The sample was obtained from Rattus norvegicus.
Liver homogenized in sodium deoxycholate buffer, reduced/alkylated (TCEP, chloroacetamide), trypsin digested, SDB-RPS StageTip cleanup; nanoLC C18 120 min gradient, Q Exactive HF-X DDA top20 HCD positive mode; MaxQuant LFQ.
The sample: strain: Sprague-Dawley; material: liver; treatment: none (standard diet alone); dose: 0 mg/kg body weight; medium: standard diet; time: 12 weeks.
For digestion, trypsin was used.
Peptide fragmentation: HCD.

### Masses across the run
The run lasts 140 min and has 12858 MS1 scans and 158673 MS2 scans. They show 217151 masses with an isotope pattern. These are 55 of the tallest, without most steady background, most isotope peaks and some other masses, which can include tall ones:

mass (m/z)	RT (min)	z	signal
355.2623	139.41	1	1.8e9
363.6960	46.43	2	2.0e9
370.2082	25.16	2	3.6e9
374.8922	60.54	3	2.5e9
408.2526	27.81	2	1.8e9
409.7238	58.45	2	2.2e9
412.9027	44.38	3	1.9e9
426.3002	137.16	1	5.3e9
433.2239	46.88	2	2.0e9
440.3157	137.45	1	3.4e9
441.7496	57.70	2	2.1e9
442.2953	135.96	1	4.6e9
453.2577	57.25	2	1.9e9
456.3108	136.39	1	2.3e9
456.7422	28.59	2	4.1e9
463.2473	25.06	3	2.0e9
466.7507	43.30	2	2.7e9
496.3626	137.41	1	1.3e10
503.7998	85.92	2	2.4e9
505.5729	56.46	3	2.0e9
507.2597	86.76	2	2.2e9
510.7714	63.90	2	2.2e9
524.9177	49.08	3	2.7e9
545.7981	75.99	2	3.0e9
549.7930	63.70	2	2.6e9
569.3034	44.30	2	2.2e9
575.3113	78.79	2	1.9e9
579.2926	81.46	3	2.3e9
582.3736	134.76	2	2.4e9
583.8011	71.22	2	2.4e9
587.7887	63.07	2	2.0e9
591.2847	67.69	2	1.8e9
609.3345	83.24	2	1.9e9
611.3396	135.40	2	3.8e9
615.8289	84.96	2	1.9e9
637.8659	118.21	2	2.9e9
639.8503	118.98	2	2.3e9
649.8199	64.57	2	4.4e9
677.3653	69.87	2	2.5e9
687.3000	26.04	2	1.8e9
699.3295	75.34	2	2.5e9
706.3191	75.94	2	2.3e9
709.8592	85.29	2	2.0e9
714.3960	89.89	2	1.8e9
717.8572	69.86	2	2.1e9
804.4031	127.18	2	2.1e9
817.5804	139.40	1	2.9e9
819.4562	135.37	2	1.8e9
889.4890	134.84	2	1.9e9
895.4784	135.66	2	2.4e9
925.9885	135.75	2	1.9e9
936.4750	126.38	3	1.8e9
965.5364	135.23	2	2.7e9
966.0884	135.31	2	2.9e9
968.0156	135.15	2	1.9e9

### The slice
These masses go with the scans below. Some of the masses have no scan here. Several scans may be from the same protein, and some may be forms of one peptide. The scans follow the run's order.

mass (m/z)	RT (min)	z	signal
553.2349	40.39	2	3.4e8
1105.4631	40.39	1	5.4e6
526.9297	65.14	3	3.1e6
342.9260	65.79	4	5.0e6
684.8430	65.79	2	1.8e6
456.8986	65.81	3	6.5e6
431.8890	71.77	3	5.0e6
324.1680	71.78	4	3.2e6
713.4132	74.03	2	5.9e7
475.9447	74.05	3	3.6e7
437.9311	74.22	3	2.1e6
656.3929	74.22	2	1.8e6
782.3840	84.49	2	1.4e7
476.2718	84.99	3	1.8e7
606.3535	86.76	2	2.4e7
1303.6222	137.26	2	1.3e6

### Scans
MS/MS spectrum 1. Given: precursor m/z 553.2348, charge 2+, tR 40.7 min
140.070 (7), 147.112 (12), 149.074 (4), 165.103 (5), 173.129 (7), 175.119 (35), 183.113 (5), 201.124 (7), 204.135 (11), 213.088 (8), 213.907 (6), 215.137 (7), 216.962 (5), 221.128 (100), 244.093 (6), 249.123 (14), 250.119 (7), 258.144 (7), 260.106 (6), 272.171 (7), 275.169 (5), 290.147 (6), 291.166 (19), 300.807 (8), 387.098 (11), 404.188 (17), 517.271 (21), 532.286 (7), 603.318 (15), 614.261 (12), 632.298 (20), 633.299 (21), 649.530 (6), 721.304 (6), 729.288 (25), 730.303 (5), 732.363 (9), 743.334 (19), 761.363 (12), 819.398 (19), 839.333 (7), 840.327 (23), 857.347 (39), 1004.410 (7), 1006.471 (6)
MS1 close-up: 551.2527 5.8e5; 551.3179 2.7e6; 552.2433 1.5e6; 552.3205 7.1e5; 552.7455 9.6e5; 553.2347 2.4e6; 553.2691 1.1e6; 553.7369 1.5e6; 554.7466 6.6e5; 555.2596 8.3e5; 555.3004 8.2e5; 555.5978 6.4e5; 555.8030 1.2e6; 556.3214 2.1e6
Matches:
#1 TFQDC(+57.02)YSGK, probability 99%
Annotation: a2 (221.128); y7 (857.347); y6 (729.288); y7-NH3 (840.327); y3 (291.166); b2 (249.123); y1 (147.112); y5 (614.261); y2 (204.135); y8 (1004.410); y7-H2O (839.333); QD internal (244.093)
Likely co-fragmented peptide: DGLSEAAAQSR/2 at m/z 552.77, with y1 (175.119); y5 (532.286); y6 (603.318); y7 (732.363); y8 (819.398)

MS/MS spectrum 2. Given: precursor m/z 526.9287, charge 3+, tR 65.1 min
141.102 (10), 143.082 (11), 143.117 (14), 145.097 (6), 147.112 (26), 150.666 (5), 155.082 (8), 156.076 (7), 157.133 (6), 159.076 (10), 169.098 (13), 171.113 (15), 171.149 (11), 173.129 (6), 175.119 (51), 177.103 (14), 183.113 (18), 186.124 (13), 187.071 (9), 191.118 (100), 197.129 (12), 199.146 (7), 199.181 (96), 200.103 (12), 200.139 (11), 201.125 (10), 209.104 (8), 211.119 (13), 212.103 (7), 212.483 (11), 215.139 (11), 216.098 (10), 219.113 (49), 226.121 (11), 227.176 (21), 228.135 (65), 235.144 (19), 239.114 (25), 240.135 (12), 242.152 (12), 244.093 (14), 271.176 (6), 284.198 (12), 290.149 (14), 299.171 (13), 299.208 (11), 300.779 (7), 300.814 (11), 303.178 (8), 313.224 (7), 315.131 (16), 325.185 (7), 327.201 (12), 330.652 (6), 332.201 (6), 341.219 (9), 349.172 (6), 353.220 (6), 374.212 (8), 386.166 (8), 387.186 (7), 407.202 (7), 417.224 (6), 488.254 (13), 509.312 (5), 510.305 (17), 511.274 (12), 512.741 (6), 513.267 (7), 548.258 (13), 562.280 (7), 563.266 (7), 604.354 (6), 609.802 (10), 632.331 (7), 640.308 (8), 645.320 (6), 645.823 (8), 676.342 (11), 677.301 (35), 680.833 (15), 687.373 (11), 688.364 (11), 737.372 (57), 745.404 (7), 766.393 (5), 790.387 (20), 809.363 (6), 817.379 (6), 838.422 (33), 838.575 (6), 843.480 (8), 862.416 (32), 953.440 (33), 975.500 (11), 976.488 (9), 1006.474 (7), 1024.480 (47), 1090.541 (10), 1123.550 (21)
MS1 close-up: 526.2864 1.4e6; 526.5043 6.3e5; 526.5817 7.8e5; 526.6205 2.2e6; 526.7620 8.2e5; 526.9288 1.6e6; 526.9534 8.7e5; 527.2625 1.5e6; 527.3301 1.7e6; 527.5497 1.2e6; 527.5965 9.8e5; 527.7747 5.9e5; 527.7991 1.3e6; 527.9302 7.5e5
Matches:
#1 AFAAGADIK(+57.02)EMQNR, probability 90%
Annotation: a2 (191.118); y1 (175.119); b2 (219.113); y5 (677.301); y6 (862.416); AGAD internal (315.131); y12^2 (680.833); GAD internal (244.093); b3 (290.149); y7^2 (488.254); y4 (548.258); AAG internal (200.103); y7 (975.500); y8 (1090.541); y10^2 (609.802); b12^2 (645.823); y3 (417.224); y11^2 (645.320)

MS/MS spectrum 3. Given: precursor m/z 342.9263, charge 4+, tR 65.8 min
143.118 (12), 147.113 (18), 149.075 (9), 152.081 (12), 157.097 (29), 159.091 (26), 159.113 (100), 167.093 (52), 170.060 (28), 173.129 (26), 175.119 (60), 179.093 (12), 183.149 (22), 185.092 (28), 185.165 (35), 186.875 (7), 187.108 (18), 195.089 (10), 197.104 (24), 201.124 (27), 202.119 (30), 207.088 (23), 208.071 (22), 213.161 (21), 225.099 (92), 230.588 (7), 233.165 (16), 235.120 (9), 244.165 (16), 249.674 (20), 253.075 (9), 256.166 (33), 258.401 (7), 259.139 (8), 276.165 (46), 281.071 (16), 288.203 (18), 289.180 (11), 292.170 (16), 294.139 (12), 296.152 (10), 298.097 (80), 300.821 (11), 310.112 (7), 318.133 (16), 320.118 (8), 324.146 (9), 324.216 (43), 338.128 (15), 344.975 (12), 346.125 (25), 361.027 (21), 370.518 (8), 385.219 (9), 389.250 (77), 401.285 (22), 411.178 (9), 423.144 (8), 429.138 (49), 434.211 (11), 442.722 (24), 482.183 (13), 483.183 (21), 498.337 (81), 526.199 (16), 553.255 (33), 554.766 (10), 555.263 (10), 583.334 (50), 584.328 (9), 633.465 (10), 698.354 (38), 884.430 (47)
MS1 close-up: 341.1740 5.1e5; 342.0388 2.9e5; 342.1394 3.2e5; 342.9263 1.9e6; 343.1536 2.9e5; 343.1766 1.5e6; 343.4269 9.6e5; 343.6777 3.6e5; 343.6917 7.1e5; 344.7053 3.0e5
Matches:
#1 FLSHWDH(+57.02)ITR, probability 90%
Annotation: y3 (389.250); y1 (175.119); y4 (583.334); y6 (884.430); y2 (276.165); y5 (698.354); imm. W (159.091); y6^2 (442.722); y4^2 (292.170); a2 (233.165); y6-NH3^2 (434.211); y8^2 isotope (555.263); y8^2 (554.766); SHW internal (411.178); y2-NH3 (259.139)

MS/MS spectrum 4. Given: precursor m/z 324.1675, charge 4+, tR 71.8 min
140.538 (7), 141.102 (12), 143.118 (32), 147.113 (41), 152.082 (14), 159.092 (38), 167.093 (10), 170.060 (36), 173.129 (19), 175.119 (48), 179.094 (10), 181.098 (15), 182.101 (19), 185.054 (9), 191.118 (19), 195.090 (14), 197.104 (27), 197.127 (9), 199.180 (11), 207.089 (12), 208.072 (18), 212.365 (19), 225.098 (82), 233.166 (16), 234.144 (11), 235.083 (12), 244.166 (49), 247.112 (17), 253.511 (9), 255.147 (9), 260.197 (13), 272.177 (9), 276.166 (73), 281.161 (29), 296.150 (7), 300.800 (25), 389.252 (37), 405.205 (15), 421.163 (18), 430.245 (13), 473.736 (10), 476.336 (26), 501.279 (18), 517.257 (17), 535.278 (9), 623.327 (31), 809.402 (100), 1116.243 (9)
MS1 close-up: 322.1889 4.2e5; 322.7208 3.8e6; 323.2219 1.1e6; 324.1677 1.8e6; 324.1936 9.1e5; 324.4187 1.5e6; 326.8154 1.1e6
Compared with scan 3, the neutral mass is about 75.04 Da lighter. The peaks in common include that scan's y1, y2 and y3. Shifted by that mass, divided by the ion's charge: scan 3's y5 to 623.327, y6 to 809.402, y6^2 to 405.205, y8^2 to 517.257.
Matches:
#1 FLSHWD(-18.01)HITR, probability 85%
#2 anything else, probability 15%
Annotation: y6 (809.402); y2 (276.166); y1 (175.119); imm. W (159.092); y3 (389.252); y5 (623.327); HWD(-18.01) internal (421.163); y8^2 (517.257); a2 (233.166); y6^2 (405.205); y7^2 (473.736); y4-NH3^2 (255.147)

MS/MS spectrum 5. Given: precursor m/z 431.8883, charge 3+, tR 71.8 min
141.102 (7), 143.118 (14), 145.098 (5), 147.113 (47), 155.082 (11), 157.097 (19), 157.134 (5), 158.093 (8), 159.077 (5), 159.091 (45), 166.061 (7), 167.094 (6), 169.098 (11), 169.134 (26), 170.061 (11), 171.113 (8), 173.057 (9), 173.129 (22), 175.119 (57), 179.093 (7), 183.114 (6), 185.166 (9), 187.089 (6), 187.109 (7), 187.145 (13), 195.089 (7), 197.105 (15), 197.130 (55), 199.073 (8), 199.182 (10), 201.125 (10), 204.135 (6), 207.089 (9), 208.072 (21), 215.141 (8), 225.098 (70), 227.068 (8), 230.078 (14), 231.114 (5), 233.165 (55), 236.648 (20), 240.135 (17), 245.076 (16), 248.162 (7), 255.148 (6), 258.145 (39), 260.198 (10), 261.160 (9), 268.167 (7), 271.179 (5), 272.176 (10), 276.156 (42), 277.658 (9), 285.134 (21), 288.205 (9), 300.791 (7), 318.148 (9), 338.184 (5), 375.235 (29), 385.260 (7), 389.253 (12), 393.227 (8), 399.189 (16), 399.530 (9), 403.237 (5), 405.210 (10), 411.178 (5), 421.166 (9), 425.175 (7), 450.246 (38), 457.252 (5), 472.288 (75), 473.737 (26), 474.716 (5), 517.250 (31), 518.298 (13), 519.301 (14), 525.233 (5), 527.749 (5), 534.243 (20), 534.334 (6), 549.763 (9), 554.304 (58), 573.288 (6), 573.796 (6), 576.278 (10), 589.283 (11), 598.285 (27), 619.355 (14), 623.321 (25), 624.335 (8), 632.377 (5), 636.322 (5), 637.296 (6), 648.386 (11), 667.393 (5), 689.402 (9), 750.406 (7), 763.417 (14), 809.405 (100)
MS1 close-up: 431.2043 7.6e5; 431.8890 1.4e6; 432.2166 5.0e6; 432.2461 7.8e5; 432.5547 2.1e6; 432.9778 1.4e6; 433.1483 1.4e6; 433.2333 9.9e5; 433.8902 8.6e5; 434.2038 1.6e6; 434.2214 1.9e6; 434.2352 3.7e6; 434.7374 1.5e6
The same neutral mass as scan 4, at another charge and at about the same time. Recurring here: scan 4's y1, y3, y5, y6, y6^2, y7^2 and y8^2.
Matches:
#1 FLSHWD(-18.01)HITR, probability 85%
#2 anything else, probability 15%
Annotation: y6 (809.405); y1 (175.119); a2 (233.165); imm. W (159.091); y8^2 (517.250); y7^2 (473.737); y5 (623.321); WD(-18.01)HI internal (534.243); y3 (389.253); y6^2 (405.210); b2 (261.160); HWD(-18.01) internal (421.166); y1-NH3 (158.093); y9^2 (573.796); y4-NH3^2 (255.148); SHW internal (411.178); LSH internal (338.184)

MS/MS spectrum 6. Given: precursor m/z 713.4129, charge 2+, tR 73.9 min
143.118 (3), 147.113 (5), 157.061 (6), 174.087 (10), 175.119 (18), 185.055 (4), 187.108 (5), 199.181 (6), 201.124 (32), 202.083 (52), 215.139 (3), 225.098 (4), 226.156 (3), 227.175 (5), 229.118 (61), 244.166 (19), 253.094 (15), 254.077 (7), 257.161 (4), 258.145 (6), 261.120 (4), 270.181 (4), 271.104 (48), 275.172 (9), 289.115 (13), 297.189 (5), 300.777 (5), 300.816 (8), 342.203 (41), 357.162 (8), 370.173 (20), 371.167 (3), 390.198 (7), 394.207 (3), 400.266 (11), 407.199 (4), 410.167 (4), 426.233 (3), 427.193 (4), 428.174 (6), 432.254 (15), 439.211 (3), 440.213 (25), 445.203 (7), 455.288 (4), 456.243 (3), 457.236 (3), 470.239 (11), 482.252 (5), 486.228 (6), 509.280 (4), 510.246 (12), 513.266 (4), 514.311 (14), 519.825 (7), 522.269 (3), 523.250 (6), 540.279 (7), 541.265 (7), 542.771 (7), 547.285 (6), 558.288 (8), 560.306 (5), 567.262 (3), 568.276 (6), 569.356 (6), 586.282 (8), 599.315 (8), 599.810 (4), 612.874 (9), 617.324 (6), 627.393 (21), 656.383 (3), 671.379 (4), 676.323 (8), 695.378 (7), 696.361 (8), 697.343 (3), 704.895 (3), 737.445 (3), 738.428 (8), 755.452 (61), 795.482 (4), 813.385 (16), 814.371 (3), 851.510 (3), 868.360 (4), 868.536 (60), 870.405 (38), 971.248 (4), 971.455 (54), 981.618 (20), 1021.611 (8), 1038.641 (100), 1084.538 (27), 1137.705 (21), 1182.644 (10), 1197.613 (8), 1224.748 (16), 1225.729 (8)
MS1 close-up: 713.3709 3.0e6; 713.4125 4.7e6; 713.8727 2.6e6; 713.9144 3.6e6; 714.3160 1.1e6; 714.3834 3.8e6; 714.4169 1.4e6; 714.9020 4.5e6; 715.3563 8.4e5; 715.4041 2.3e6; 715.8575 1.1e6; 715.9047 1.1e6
Matches:
#1 NSSVGLIQLNRPK, probability 99%
Annotation: y9 (1038.641); y6 (755.452); y7 (868.536); b2 (202.083); b3-H2O (271.104); y5 (627.393); y10 (1137.705); b4-H2O (370.173); y8 (981.618); y2 (244.166); y11 (1224.748); y4 (514.311); b3 (289.115); y3 (400.266); a2 (174.087); b11 (1182.644); y11^2 (612.874); y6-NH3 (738.428); y9-NH3 (1021.611); b6 (558.288); y9^2 (519.825); b6-H2O (540.279); b5 (445.203); b6-NH3 (541.265); LI-CO internal (199.181); b5-NH3 (428.174); y10^2 (569.356); y1 (147.113); LI internal (227.175); SV internal (187.108); b7 (671.379); b2-NH3 (185.055); VGL internal (270.181); a3 (261.120); b5-H2O (427.193); prec-NH3^2 (704.895); y12^2 (656.383); y2-H2O (226.156); y7-NH3 (851.510)
Likely co-fragmented peptide: DLLLTGHEDGTVR/2 at m/z 713.37, with y1 (175.119); b2 (229.118); b3 (342.203); y4 (432.254); b4 (455.288); y5 (547.285); y6 (676.323); y7 (813.385); y8 (870.405); y9 (971.455); y10 (1084.538)

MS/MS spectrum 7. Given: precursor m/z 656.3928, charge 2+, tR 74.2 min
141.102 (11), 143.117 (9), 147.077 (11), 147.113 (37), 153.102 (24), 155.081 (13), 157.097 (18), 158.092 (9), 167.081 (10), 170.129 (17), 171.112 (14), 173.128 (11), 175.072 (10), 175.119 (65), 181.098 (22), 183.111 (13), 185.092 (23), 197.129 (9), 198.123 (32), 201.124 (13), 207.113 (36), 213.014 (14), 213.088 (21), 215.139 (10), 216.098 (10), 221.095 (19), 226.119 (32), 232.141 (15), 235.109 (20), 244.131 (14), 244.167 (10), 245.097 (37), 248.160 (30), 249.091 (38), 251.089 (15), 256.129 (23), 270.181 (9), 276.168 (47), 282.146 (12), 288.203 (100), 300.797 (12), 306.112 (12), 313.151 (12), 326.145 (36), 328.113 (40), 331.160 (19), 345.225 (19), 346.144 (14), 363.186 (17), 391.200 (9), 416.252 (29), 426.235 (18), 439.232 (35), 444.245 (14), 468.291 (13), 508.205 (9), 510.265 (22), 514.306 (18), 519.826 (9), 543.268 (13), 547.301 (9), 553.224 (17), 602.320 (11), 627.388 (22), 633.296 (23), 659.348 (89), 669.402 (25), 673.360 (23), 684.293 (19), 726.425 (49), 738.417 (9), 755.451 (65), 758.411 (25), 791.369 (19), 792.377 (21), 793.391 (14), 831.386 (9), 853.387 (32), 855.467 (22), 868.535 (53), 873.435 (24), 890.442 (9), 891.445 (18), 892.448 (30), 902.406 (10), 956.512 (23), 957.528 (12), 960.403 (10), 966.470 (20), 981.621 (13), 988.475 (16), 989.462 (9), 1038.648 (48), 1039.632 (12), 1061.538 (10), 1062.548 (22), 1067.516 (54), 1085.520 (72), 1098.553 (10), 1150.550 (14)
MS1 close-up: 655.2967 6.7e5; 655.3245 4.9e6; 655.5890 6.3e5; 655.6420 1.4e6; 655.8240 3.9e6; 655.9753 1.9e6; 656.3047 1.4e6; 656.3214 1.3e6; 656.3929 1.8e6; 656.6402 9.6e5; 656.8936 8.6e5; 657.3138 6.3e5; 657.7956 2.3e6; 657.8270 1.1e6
Compared with scan 6, this peptide measures about 114.04 Da lighter. The peaks in common include that scan's y2, y4, y5, y6, y7, y8, y9 and y9^2. Shifted by that mass: scan 6's b3 to 175.072 (b2 here), b5 to 331.160 (b4 here), b6 to 444.245 (b5 here).
Matches:
#1 SSVGLIQLNRPK, probability 99%
Annotation: y6 (755.451); y7 (868.535); y9 (1038.648); y1 (147.113); a5 (416.252); b3-H2O (256.129); y5 (627.388); b4 (331.160); y4 (514.306); b5-H2O (426.235); b5 (444.245); y8 (981.621); b4-H2O (313.151); a2 (147.077); b2 (175.072); y2 (244.167); y9^2 (519.826); y6-NH3 (738.417)

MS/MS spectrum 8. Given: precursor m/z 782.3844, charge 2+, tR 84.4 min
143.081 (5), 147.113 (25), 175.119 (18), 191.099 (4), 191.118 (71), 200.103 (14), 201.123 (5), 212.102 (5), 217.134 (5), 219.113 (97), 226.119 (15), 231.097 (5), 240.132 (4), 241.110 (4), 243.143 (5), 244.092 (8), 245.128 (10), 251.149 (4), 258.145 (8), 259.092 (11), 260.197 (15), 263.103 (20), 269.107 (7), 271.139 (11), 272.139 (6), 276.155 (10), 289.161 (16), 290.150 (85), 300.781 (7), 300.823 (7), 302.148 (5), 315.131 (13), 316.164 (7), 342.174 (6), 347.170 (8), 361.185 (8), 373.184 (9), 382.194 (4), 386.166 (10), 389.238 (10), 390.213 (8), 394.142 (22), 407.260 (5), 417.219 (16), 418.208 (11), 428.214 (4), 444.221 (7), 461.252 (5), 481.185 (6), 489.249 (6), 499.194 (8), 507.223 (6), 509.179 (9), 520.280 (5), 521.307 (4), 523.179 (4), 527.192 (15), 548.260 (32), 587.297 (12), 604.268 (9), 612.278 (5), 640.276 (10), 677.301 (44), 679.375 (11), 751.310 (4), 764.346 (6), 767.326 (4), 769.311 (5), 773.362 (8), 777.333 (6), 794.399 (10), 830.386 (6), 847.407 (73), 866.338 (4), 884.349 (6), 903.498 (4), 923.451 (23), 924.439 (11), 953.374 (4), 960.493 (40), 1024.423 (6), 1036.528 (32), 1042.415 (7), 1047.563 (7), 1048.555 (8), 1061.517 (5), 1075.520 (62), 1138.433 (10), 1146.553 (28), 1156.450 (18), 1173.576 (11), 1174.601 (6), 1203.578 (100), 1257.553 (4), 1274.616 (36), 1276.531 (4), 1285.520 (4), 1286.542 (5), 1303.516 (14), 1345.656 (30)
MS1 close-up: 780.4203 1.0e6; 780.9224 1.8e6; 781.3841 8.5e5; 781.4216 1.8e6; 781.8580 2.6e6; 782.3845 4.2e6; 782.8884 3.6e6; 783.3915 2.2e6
Compared with scan 2, the neutral mass is about 15.01 Da lighter. Shared peaks include scan 2's b2, b3, y1, y3, y4 and y5. Moved by the same mass: that scan's y6 to 847.407, y7 to 960.493, y8 to 1075.520.
Matches:
#1 AFAAGADIK(+42.01)EMQNR, probability 90%
Annotation: y10 (1203.578); b2 (219.113); b3 (290.150); y6 (847.407); a2 (191.118); y8 (1075.520); y5 (677.301); y7 (960.493); y11 (1274.616); y4 (548.260); y12 (1345.656); y9 (1146.553); y1 (175.119); y3 (417.219); y2 (289.161); AAG internal (200.103); AGAD internal (315.131); b5 (418.208); AAGA internal (271.139); b7 (604.268); b4 (361.185); GAD internal (244.092); FAAG internal (347.170); a5 (390.213); b6 (489.249); y6-NH3 (830.386); b3-H2O (272.139); AA internal (143.081); a6 (461.252)

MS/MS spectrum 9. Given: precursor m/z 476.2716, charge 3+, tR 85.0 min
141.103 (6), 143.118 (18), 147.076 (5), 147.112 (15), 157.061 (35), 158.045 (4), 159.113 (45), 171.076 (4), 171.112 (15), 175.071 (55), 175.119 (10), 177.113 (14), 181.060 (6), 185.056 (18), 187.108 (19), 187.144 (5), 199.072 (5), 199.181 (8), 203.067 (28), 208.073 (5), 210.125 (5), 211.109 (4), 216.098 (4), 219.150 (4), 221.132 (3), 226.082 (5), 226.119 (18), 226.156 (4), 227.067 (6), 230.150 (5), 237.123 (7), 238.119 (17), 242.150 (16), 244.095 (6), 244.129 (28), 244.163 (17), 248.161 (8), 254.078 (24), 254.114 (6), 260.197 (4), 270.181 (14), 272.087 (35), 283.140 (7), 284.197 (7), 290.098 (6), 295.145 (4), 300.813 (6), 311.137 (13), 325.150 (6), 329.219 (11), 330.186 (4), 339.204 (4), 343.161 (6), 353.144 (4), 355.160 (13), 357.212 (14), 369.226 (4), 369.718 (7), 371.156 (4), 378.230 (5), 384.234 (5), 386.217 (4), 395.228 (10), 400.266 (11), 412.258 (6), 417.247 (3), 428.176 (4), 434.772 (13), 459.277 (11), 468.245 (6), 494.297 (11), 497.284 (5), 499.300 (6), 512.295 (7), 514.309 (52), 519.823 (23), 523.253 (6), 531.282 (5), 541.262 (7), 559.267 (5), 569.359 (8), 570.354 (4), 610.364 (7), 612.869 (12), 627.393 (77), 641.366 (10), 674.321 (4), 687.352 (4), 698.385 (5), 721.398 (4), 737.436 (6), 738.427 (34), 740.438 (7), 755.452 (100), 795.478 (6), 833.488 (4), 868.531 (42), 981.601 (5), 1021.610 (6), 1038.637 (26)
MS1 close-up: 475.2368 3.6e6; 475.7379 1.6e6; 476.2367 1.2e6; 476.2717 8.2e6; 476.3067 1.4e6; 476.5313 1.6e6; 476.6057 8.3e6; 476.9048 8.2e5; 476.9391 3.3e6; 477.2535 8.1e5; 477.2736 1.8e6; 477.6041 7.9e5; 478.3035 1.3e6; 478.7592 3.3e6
Compared with scan 6, this peptide measures about 0.98 Da heavier. Recurring here: that scan's y4, y5, y6, y7, y9, y9^2, y10^2 and y11^2. Shifted by that mass: that scan's b2 to 203.067, b3 to 290.098, b6 to 559.267.
Matches:
#1 N(+0.98)SSVGLIQLNRPK, probability 99%
Annotation: y6 (755.452); y5 (627.393); a2 (175.071); y4 (514.309); SV-CO internal (159.113); y7 (868.531); b3-H2O (272.087); y6-NH3 (738.427); b2 (203.067); SVG internal (244.129); y9 (1038.637); y9^2 (519.823); SV internal (187.108); b2-H2O (185.056); SVG-H2O internal (226.119); GL-CO internal (143.118); y2 (244.163); IQ internal (242.150); y1 (147.112); GL internal (171.112); SVGL internal (357.212); VGL internal (270.181); y7^2 (434.772); y11^2 (612.869); y3 (400.266); y10^2 (569.359); GLI internal (284.197); b6-H2O (541.262); QLNR internal (512.295); y5-NH3 (610.364); y6-NH3^2 (369.718); b3 (290.098); y9-NH3 (1021.610); GLIQ internal (412.258); LNR internal (384.234); y4-NH3 (497.284); y6^2 (378.230); b6 (559.267); b5-H2O (428.176); b4-H2O (371.156); y2-H2O (226.156)

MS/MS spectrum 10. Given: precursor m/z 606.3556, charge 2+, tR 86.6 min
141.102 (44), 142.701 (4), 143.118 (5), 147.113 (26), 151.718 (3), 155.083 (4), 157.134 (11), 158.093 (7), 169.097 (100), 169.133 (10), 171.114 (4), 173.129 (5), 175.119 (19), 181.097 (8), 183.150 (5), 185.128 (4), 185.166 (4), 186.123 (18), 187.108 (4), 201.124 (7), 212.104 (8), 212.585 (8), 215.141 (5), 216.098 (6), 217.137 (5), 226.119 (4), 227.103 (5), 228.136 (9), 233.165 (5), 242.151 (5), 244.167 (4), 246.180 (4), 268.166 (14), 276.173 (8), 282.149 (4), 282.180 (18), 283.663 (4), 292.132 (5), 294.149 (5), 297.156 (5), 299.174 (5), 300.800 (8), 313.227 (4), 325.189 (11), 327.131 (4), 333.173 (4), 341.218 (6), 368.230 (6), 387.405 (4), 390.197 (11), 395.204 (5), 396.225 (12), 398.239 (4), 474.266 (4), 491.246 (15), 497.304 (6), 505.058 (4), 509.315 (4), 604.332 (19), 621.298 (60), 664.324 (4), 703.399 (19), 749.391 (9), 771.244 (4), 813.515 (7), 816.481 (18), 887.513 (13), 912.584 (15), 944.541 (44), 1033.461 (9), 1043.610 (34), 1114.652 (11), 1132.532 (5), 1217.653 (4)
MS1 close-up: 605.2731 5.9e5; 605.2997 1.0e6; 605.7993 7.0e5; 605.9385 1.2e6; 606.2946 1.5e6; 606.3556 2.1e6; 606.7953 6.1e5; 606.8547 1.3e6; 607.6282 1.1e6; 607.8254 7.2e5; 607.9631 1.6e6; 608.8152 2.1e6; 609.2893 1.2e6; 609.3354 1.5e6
Matches:
#1 PAVGAIVLTGGEK, probability 99%
Annotation: b2 (169.097); a2 (141.102); y10 (944.541); y11 (1043.610); y1 (147.113); y7 (703.399); y6 (604.332); y8 (816.481); y5 (491.246); b3 (268.166); y9 (887.513); b5 (396.225); AI-CO internal (157.134); y12 (1114.652); b4 (325.189); y4 (390.197); AVG internal (228.136); TGG internal (216.098); VGAI internal (341.218); a5 (368.230); AVGA internal (299.174); AV-CO internal (143.118); LT internal (215.141); GAI internal (242.151); AV internal (171.114); y3 (333.173); AI internal (185.128); b6 (509.315)

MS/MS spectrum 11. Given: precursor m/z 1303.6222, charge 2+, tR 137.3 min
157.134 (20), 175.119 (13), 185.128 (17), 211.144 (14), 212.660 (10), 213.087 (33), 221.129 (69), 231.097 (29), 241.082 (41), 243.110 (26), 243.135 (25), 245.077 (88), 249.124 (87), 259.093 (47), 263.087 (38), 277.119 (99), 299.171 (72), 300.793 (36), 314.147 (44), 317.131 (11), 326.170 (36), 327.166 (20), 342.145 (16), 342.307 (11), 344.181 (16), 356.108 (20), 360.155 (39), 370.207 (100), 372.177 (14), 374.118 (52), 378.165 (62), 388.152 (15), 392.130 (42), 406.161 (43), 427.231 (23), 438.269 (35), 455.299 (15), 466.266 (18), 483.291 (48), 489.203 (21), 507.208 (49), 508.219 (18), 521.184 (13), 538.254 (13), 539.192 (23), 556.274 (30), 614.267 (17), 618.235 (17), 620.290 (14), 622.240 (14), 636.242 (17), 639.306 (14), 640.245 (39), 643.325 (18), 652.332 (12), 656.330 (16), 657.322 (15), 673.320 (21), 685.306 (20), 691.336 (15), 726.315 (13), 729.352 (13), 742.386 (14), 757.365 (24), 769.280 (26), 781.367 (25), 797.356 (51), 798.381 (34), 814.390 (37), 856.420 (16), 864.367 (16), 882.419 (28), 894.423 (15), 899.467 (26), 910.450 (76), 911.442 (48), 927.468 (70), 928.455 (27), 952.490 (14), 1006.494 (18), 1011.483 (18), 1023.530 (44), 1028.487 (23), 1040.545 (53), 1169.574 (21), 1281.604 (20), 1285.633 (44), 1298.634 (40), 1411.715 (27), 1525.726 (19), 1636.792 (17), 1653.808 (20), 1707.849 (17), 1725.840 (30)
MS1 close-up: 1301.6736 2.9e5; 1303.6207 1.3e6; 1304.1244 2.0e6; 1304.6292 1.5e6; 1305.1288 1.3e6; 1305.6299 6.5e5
Matches:
#1 ALNALC(+57.02)NGLIEELNQALETFEED, probability 99%
Annotation: b4 (370.207); FE internal (277.119); y2-H2O (245.077); TF internal (249.124); b9-NH3 (910.450); b3 (299.171); b9 (927.468); TF-CO internal (221.129); ETF internal (378.165); b10 (1040.545); y3-H2O (374.118); b8-NH3 (797.356); ETFE internal (507.208); b5 (483.291); EE internal (259.093); b10-NH3 (1023.530); NQA internal (314.147); FEE internal (406.161); y3 (392.130); EE-H2O internal (241.082); b12 (1298.634); ETF-H2O internal (360.155); y5 (640.245); y2 (263.087); b8 (814.390); LET-H2O internal (326.170); ET-H2O internal (213.087); ET internal (231.097); b13 (1411.715); NQ internal (243.110); y6 (769.280); IE internal (243.135); b7 (757.365); LNQA internal (427.231); y4 (539.192); b12-NH3 (1281.604); a2 (157.134); b15 (1653.808); b6 (643.325); b5-NH3 (466.266); b15-NH3 (1636.792); b16-NH3 (1707.849); b2 (185.128); y7-H2O (864.367); LET internal (344.181); FEE-H2O internal (388.152); a5 (455.299); IEE internal (372.177); y5-H2O (622.240); y4-H2O (521.184)

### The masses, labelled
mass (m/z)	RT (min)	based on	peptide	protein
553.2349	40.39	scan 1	TFQDC(+57.02)YSGK	Echs1
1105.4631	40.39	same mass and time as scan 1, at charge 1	TFQDC(+57.02)YSGK	Echs1
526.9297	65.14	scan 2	AFAAGADIK(+57.02)EMQNR	Echs1
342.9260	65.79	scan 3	FLSHWDH(+57.02)ITR	Echs1
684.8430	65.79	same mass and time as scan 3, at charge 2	FLSHWDH(+57.02)ITR	Echs1
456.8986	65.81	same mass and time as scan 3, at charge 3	FLSHWDH(+57.02)ITR	Echs1
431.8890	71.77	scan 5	FLSHWD(-18.01)HITR	Echs1
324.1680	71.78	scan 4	FLSHWD(-18.01)HITR	Echs1
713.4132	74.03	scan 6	NSSVGLIQLNRPK	Echs1
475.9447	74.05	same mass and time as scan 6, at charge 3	NSSVGLIQLNRPK	Echs1
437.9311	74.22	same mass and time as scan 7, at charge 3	SSVGLIQLNRPK	Echs1
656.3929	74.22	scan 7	SSVGLIQLNRPK	Echs1
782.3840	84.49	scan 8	AFAAGADIK(+42.01)EMQNR	Echs1
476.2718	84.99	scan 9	N(+0.98)SSVGLIQLNRPK	Echs1
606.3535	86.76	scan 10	PAVGAIVLTGGEK	Echs1
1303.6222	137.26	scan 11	ALNALC(+57.02)NGLIEELNQALETFEED	Echs1

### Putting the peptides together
- Scans 1, 2, 3, 4, 5, 6, 7, 8, 9, 10 and 11: 7 peptides of Enoyl-CoA hydratase, mitochondrial (Echs1, P14604). These scans cover residues 44-125 of its 290 residues.